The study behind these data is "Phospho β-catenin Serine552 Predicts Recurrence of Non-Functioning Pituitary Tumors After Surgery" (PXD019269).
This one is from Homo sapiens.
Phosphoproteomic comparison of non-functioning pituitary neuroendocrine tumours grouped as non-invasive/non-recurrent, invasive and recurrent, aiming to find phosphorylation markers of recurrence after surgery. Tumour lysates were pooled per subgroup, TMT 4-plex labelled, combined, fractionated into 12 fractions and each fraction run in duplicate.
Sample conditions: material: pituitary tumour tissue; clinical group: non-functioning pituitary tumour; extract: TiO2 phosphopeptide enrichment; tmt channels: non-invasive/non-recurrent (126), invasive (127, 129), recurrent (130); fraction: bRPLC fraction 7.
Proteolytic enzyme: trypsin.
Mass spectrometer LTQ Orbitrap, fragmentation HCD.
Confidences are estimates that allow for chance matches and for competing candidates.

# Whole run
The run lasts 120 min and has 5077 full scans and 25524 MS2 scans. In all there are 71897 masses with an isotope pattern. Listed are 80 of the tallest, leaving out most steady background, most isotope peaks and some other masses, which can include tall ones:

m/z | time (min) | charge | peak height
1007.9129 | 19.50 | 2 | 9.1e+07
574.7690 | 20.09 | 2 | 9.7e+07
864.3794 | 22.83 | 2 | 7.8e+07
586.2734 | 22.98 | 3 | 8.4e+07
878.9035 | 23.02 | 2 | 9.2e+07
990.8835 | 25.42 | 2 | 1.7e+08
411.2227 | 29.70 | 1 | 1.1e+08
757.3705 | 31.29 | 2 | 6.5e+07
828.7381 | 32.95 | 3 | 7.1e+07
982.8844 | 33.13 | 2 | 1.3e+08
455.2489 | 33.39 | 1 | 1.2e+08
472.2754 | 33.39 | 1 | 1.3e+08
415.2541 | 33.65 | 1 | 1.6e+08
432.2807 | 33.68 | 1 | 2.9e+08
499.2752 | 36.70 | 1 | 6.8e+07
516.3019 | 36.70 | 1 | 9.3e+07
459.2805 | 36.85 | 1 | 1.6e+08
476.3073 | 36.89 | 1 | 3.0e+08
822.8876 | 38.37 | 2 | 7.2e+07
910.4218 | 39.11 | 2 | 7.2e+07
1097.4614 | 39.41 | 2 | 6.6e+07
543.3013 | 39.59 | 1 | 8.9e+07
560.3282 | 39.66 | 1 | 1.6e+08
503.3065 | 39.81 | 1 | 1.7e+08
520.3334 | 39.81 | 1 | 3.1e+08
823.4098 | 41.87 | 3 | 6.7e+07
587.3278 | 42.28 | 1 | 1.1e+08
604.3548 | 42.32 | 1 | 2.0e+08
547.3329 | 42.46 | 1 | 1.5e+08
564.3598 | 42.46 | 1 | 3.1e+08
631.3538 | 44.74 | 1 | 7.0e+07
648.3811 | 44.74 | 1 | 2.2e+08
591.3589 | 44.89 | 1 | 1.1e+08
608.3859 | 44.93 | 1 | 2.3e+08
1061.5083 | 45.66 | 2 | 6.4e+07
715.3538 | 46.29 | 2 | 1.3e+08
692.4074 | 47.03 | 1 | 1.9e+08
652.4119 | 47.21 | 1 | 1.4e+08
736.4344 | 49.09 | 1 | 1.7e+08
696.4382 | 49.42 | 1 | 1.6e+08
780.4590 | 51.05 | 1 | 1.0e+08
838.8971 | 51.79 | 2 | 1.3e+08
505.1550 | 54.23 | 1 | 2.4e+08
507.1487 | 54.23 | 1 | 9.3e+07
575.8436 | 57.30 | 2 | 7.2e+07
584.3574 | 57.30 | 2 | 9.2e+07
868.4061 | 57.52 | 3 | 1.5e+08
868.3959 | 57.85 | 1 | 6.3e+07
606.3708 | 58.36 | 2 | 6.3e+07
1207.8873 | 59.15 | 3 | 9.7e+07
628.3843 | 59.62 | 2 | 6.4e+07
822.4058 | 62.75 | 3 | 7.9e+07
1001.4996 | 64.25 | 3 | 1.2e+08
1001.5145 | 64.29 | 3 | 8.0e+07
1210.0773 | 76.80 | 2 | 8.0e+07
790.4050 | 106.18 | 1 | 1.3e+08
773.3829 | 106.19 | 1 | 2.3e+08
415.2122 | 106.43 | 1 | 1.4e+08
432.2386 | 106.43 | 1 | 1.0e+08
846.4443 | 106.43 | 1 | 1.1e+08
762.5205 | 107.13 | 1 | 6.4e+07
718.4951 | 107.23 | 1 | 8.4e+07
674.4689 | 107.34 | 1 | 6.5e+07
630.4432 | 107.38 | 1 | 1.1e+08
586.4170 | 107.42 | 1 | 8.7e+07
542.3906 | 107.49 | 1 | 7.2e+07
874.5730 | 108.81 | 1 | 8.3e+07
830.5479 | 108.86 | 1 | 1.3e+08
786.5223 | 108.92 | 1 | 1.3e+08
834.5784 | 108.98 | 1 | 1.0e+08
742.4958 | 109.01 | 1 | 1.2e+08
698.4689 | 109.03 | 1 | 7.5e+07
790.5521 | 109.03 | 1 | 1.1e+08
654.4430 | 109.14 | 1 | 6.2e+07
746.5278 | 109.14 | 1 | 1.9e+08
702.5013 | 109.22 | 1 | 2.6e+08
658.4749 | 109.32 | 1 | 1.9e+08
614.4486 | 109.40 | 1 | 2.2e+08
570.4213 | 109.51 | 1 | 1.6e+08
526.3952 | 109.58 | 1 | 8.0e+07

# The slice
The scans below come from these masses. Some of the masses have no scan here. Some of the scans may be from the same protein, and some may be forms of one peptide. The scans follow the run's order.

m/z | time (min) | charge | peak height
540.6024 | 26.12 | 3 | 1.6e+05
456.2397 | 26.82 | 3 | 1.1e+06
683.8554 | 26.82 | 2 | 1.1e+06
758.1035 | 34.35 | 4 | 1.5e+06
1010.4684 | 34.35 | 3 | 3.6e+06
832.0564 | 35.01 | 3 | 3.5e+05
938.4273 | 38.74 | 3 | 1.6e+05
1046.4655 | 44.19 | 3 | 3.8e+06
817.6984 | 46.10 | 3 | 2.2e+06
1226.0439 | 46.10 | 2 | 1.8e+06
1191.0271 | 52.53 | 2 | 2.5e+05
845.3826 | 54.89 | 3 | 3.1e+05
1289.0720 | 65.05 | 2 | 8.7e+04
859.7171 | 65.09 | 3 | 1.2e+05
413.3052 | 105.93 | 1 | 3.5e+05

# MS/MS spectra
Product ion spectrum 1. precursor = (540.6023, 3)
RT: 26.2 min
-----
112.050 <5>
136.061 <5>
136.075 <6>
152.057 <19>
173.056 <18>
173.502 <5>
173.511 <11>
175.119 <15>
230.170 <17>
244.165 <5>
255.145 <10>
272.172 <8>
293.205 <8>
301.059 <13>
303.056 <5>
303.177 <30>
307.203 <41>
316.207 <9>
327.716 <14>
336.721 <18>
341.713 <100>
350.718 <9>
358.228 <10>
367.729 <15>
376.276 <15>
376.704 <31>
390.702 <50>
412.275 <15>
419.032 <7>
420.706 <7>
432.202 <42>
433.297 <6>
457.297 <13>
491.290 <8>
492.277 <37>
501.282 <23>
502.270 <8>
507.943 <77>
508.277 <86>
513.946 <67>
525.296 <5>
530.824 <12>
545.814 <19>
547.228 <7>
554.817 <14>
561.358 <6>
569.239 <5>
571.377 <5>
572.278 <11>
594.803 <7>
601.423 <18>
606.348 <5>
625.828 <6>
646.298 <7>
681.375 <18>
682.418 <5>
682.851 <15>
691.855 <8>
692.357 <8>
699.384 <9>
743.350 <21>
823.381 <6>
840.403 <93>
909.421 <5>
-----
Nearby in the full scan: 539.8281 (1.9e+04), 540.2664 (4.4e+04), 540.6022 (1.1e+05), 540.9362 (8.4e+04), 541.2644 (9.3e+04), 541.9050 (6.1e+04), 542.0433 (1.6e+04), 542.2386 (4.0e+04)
Assigned peaks: y1 175.119, tag ion 230.170, y2-NH3 255.145, y2 272.172, b4²⁺ 307.203, b5-H3PO4²⁺ 341.713, b2 358.228, b5²⁺ 390.702, y7²⁺ 420.706, y3 432.202, b3 457.297, prec-H3PO4³⁺ 507.943, prec-H3PO4³⁺ M+1 508.277, b9-H3PO4²⁺ 545.814, y4 547.228, int. PPVDC(cam) 569.239, b9²⁺ 594.803, b10-H3PO4²⁺ 625.828, y5 646.298, b5-H3PO4 682.418, y6 743.350, y7-NH3 823.381, y7 840.403, y8-H3PO4 909.421
Interpretation: (tmt)-GAVRS(ph)PPVDC(cam)PR
P(correct): 0.99

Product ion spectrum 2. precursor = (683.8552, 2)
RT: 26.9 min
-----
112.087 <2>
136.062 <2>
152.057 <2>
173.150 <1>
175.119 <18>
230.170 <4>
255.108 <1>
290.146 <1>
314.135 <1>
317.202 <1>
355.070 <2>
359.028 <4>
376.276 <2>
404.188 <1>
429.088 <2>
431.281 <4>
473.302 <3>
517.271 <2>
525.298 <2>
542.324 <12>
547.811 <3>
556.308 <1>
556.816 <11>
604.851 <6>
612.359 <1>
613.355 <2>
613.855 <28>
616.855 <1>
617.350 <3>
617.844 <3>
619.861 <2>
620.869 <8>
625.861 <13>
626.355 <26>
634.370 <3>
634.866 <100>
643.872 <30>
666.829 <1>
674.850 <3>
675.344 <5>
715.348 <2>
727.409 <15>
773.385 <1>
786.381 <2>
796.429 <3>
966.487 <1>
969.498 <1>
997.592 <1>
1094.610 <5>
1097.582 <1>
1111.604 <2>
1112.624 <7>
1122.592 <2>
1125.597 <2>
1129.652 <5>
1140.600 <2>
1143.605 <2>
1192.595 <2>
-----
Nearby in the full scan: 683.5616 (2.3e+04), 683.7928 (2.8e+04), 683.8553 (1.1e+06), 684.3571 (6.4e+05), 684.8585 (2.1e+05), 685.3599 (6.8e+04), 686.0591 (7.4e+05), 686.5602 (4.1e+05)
Assigned peaks: imm. R-NH3 112.087, y1 175.119, tag ion 230.170, y2 290.146, b1 317.202, y3 404.188, b2 473.302, y4 517.271, b3-H3PO4 542.324, b8-H3PO4²⁺ 547.811, prec-H3PO4²⁺ 634.866, prec-H2O²⁺ 674.850, prec-NH3²⁺ 675.344, y6 727.409, y7-H3PO4 796.429, b8-H3PO4 1094.610, b8 1192.595
Interpretation: (tmt)-SRS(ph)PLLNDR
P(correct): 0.99

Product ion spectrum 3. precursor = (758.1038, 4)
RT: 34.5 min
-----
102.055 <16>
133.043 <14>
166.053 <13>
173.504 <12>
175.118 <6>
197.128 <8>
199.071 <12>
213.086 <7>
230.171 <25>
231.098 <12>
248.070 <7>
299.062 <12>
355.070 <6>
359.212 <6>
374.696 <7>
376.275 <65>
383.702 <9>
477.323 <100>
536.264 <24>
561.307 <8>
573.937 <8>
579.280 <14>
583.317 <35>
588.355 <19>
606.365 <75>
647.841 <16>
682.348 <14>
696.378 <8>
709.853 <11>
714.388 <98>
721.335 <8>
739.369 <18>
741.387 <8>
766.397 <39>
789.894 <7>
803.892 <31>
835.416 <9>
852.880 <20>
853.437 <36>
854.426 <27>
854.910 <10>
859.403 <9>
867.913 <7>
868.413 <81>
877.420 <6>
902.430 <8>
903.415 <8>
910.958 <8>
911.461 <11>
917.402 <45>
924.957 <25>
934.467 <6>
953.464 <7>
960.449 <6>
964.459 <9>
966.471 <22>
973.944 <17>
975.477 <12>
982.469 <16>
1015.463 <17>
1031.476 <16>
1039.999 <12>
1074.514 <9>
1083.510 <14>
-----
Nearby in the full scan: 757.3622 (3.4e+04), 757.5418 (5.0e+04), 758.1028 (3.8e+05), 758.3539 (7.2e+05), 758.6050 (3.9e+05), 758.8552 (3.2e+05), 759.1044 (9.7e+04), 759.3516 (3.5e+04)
Assigned peaks: imm. E 102.055, imm. C(cam) 133.043, int. TE-H2O 213.086, tag ion 230.171, int. TE 231.098, int. C(cam)S 248.070, b1 359.212, y4-H2O²⁺ 374.696, y1 376.275, y4²⁺ 383.702, y2 477.323, b3 561.307, b6²⁺ 583.317, y3-H2O 588.355, y3 606.365, b7²⁺ 647.841, b8-H3PO4²⁺ 682.348, b4 721.335, b9-H3PO4²⁺ 739.369, y4 766.397, b10-H3PO4²⁺ 803.892, y5-H2O 835.416, b10²⁺ 852.880, b11-H3PO4²⁺ 868.413, b11²⁺ 917.402, b12-H3PO4²⁺ 924.957, y6-H2O 964.459, b12²⁺ 973.944, b13-H3PO4²⁺ 975.477, y6 982.469, b13-H2O²⁺ 1015.463, b14-H3PO4²⁺ 1039.999, y7 1083.510
Interpretation: (tmt)-ETTC(cam)SK(tmt)ES(ph)NEELTESC(cam)ETK(tmt)
P(correct): 0.95

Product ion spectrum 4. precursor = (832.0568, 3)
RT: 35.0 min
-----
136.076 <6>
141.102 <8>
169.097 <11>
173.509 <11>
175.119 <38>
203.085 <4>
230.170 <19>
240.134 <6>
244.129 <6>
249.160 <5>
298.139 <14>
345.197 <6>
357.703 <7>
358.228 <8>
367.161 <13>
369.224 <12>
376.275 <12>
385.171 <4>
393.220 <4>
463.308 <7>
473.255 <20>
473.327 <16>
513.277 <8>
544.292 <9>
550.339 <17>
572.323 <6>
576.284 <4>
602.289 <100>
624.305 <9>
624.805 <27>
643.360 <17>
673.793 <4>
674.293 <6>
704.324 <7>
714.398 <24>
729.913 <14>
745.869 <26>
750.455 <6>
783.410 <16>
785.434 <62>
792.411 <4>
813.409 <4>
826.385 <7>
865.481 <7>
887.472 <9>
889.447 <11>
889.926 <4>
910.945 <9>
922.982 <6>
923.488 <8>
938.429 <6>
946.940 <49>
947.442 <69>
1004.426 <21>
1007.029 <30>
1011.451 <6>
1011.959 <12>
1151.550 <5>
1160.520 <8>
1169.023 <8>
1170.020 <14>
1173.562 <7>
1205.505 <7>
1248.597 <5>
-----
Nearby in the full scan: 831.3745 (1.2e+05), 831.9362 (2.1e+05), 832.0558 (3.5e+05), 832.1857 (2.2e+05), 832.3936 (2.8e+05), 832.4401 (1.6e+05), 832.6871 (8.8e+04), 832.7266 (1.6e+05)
Assigned peaks: y1 175.119, tag ion 230.170, b1 358.228, b2 473.255, b3 544.292, y5 602.289, b4 704.324, y14²⁺ 745.869, prec-NH3³⁺ 826.385, b16-NH3²⁺ 938.429, b16²⁺ 946.940, b16²⁺ M+1 947.442, b7 1004.426, y19²⁺ 1011.451, y19²⁺ M+1 1011.959, b20²⁺ 1160.520, y10-NH3 1173.562, b10 1205.505
Interpretation: (tmt)-QDAC(cam)QGDSGGVFAVRDPNTDR
P(correct): 0.90

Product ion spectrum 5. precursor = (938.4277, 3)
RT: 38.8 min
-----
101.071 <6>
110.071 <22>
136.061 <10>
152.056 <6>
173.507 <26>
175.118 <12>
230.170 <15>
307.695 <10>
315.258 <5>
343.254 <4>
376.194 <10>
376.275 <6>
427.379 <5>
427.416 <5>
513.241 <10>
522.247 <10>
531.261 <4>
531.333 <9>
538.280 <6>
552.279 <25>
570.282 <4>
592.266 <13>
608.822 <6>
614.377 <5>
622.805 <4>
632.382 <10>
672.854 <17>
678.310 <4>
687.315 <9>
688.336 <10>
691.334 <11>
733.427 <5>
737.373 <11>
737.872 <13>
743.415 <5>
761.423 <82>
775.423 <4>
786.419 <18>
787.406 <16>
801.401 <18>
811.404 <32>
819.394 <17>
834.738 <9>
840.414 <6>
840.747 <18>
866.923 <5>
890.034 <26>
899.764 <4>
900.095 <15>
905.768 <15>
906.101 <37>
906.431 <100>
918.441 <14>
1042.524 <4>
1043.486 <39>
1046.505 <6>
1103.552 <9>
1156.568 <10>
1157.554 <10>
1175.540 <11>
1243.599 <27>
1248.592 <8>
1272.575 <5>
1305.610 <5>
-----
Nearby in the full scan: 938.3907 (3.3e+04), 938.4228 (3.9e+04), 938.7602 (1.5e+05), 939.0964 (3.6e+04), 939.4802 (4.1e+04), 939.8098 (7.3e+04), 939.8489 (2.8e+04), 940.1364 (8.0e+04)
Assigned peaks: imm. Q 101.071, imm. H 110.071, y1 175.118, tag ion 230.170, a1 315.258, b1 343.254, y3 376.194, y9-H2O²⁺ 513.241, y9²⁺ 522.247, b3 531.333, y5 592.266, b4-H2O 614.377, b4 632.382, y6 691.334, a5 733.427, b5-H2O 743.415, b5 761.423, y7 819.394, prec-H3PO4³⁺ 905.768, prec-H3PO4³⁺ M+1 906.101, y8 906.431, b8-H3PO4 1042.524, y9 1043.486, y10 1156.568, b9-H3PO4 1157.554, y11 1243.599, b10-H3PO4 1272.575
Interpretation: (tmt)-LSTTEPS(ph)DDDTVSLHSQVSESNR
P(correct): 0.99

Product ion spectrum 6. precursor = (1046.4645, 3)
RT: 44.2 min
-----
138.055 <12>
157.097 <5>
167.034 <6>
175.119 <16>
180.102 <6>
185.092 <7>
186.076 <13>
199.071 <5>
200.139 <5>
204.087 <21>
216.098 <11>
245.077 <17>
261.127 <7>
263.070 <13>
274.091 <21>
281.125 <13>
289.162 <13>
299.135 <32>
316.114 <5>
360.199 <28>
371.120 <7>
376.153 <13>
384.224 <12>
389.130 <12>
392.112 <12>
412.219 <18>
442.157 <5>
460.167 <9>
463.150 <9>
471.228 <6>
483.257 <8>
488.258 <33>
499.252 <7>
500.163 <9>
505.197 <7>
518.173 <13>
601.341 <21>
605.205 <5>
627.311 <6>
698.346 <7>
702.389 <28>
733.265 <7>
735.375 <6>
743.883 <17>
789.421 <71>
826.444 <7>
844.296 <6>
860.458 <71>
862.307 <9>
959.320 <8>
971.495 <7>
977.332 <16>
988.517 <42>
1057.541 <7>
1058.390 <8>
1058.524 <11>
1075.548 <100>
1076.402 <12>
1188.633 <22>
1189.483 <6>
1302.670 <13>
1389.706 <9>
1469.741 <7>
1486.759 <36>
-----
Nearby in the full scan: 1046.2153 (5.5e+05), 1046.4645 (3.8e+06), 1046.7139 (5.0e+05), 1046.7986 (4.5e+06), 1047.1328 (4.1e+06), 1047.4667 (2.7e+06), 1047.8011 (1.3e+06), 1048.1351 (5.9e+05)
Assigned peaks: int. PS-CO 157.097, y1 175.119, int. PS 185.092, int. SQ 216.098, int. ED 245.077, int. LM(ox) 261.127, int. M(ox)D 263.070, int. PSN-H2O 281.125, y2 289.162, int. PSN 299.135, int. DEA 316.114, y3 360.199, b4-H2O 371.120, int. LM(ox)D 376.153, b4 389.130, int. M(ox)DE 392.112, int. PSNL 412.219, int. DESQ 460.167, int. M(ox)DEA 463.150, y4-NH3 471.228, y4 488.258, int. PSNLS 499.252, b5-H2O 500.163, int. LM(ox)DE 505.197, b5 518.173, y5 601.341, b6 605.205, int. PSNLSQ 627.311, y6 702.389, b7 733.265, y14-NH3²⁺ 735.375, y14²⁺ 743.883, y7 789.421, b8-H2O 844.296, y8 860.458, b8 862.307, b9-H2O 959.320, y9-NH3 971.495, b9 977.332, y9 988.517, y10-H2O 1057.541, b10-H2O 1058.390, y10-NH3 1058.524, y10 1075.548, b10 1076.402, y11 1188.633, b11 1189.483, y12 1302.670, y13 1389.706, y14-NH3 1469.741, y14 1486.759
Interpretation: SGEDESQEDVLM(ox)DEAPSNLSQASTLQANR
P(correct): 0.99

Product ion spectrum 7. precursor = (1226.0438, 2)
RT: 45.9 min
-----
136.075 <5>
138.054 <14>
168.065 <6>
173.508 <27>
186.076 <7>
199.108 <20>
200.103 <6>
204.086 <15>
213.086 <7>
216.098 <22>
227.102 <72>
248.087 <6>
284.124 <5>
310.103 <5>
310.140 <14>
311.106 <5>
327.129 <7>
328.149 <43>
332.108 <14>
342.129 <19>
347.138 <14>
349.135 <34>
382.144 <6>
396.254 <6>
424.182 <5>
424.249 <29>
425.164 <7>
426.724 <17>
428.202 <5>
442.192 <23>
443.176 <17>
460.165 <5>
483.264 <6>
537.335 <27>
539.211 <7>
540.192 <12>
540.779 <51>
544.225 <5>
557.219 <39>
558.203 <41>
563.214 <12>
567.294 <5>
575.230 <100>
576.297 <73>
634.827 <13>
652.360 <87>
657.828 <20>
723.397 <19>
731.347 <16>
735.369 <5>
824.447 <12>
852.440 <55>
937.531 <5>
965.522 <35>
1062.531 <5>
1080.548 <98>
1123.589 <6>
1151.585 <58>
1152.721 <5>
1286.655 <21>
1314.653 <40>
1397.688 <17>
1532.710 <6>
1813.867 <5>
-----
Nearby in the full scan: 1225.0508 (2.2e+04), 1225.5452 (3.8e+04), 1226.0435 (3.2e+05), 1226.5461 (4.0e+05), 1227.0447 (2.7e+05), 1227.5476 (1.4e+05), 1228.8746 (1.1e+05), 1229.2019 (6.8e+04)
Assigned peaks: imm. Y 136.075, int. PE-CO 199.108, int. AQ 200.103, int. DP 213.086, int. TN 216.098, int. PE 227.102, y2 248.087, int. PET-H2O 310.140, int. YM(ox) 311.106, int. PET 328.149, y3-NH3 332.108, int. DPE 342.129, int. M(ox)AQ 347.138, y3 349.135, int. AYM(ox) 382.144, a2 396.254, b2 424.249, int. QTDP 442.192, int. TDPE 443.176, y4-H2O 460.165, b3 537.335, y5-H2O 557.219, y5-NH3 558.203, y5 575.230, b4 652.360, b10²⁺ 657.828, b5 723.397, b11²⁺ 731.347, a6 824.447, b6 852.440, a7 937.531, b7 965.522, b8-H2O 1062.531, b8 1080.548, a9 1123.589, b9 1151.585, a10 1286.655, b10 1314.653, b11-CH4SO 1397.688, b12 1532.710
Interpretation: (tmt)-GHLDAELDAYM(ox)AQTDPETND
P(correct): 0.99

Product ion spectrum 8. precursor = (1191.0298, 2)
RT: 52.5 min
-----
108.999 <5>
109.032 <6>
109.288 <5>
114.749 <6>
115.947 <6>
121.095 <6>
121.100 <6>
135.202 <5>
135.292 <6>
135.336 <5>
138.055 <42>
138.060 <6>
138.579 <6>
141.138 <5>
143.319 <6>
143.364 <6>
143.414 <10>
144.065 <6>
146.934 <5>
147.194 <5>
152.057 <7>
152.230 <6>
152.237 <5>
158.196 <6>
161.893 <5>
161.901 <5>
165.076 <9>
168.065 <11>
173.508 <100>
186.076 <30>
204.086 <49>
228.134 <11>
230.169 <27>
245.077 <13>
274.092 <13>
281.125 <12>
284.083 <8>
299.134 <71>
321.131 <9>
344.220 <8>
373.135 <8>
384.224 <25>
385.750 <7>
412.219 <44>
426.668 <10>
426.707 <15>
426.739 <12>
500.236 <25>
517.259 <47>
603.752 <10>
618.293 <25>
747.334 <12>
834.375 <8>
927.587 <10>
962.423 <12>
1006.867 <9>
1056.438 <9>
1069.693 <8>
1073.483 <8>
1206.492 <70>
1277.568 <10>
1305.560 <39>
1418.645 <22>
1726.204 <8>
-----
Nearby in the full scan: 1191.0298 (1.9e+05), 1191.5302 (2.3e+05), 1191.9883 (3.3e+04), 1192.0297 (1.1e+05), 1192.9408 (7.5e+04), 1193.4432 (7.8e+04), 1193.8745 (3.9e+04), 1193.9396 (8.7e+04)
Assigned peaks: tag ion 230.169, int. PSN-H2O 281.125, int. PSN 299.134, int. QED 373.135, int. PSNL 412.219, y5-NH3 500.236, y5 517.259, b4 618.293, b5 747.334, b7 962.423, b9 1206.492, a10 1277.568, b10 1305.560, b11 1418.645
Interpretation: (tmt)-SGEDESQEDVLMDEAPSNLS
P(correct): 0.90

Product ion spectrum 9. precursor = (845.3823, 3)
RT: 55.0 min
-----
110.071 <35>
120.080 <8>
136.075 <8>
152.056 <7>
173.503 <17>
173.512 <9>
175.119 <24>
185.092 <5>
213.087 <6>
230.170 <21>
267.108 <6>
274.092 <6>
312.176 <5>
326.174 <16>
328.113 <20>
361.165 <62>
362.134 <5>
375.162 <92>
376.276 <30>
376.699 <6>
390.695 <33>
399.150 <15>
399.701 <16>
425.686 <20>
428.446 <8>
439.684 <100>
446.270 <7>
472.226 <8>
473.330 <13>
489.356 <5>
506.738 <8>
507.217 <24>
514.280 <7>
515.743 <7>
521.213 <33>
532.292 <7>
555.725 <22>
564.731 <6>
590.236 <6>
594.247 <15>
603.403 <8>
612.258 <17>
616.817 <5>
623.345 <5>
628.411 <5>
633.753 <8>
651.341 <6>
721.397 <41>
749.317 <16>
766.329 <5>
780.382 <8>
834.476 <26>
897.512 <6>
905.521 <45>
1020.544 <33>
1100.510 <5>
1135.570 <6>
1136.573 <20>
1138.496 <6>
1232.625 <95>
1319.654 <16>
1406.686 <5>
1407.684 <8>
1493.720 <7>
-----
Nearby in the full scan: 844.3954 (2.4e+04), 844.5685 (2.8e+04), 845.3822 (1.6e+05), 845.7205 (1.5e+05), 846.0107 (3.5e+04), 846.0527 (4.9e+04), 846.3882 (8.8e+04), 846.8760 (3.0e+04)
Assigned peaks: imm. H 110.071, imm. F 120.080, imm. Y 136.075, y1 175.119, int. SP 185.092, int. PD 213.087, tag ion 230.170, int. HE 267.108, b5-H3PO4²⁺ 326.174, int. PDD 328.113, b5²⁺ 375.162, b6-H3PO4²⁺ 390.695, int. PDDA 399.150, b6²⁺ 439.684, y4 446.270, b7-H3PO4²⁺ 472.226, b4-H3PO4 514.280, b8-H3PO4²⁺ 515.743, b7²⁺ 521.213, b8-H2O²⁺ 555.725, b8²⁺ 564.731, b4-H2O 594.247, b4 612.258, y11²⁺ 616.817, b5-H3PO4 651.341, y6 721.397, b5 749.317, b13-H3PO4²⁺ 766.329, b6-H3PO4 780.382, y7 834.476, y8 905.521, y9 1020.544, y10 1135.570, y11 1232.625, y12 1319.654, y13 1406.686, y13 M+1 1407.684, y14 1493.720
Interpretation: (tmt)-S(ph)GSAHEYSSSPDDAIFQSLAR
P(correct): 0.95

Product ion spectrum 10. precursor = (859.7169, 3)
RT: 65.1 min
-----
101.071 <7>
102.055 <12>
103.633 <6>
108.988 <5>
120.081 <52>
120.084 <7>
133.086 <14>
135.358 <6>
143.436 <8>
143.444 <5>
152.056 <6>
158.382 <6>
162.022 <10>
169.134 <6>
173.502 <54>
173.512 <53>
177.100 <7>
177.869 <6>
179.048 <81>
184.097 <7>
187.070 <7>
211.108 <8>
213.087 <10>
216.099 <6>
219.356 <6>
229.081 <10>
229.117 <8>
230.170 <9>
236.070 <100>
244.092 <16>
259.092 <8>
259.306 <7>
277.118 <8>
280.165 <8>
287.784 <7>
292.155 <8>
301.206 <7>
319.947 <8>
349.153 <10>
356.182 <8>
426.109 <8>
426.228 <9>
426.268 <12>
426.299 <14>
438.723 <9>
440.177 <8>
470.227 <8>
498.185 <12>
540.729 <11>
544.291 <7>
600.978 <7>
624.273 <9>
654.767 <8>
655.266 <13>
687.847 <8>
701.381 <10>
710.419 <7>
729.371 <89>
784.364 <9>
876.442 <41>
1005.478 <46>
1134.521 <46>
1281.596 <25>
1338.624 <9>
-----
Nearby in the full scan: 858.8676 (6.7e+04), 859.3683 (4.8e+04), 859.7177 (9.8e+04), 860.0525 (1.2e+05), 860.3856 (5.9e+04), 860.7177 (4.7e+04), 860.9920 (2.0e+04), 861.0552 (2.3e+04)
Assigned peaks: imm. Q 101.071, imm. E 102.055, imm. F 120.081, y1 179.048, int. GE 187.070, int. EN-CO 216.099, tag ion 230.170, y2 236.070, int. EN 244.092, int. EE 259.092, int. FE 277.118, b1 301.206, y3 349.153, b3 544.291, a5 701.381, b5 729.371, b6 876.442, b7 1005.478, b8 1134.521, b9 1281.596, b10 1338.624
Interpretation: (tmt)-AENGQFEEFGQTFGENDVIGC(cam)
P(correct): 0.99

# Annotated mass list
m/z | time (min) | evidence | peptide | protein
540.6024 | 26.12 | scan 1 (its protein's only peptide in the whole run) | (tmt)-GAVRS(ph)PPVDC(cam)PR | CARMIL1 (rests on one peptide)
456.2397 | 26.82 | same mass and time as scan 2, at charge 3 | (tmt)-SRS(ph)PLLNDR | PRP4K
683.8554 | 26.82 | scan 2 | (tmt)-SRS(ph)PLLNDR | PRP4K
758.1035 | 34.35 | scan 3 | (tmt)-ETTC(cam)SK(tmt)ES(ph)NEELTESC(cam)ETK(tmt) | KNG1
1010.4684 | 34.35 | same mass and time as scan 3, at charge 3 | (tmt)-ETTC(cam)SK(tmt)ES(ph)NEELTESC(cam)ETK(tmt) | KNG1
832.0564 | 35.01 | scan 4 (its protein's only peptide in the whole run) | (tmt)-QDAC(cam)QGDSGGVFAVRDPNTDR | C1R (rests on one peptide)
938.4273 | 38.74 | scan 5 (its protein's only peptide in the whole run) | (tmt)-LSTTEPS(ph)DDDTVSLHSQVSESNR | LRCH2 (rests on one peptide)
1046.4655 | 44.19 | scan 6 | SGEDESQEDVLM(ox)DEAPSNLSQASTLQANR | HUWE1
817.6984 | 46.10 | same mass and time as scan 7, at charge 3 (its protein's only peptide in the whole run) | (tmt)-GHLDAELDAYM(ox)AQTDPETND | CHTOP (rests on one peptide)
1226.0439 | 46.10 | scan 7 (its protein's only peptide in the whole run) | (tmt)-GHLDAELDAYM(ox)AQTDPETND | CHTOP (rests on one peptide)
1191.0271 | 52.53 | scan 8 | (tmt)-SGEDESQEDVLMDEAPSNLS | HUWE1
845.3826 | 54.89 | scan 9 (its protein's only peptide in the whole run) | (tmt)-S(ph)GSAHEYSSSPDDAIFQSLAR | CPE (rests on one peptide)
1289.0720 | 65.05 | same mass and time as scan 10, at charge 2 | (tmt)-AENGQFEEFGQTFGENDVIGC(cam) | HNRNPUL2
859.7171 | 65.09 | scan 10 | (tmt)-AENGQFEEFGQTFGENDVIGC(cam) | HNRNPUL2
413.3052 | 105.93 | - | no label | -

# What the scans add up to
- Scans 6 and 8: 2 peptides of E3 ubiquitin-protein ligase HUWE1 (HUWE1, Q7Z6Z7). These scans cover residues 2372-2400 of its 4374 residues.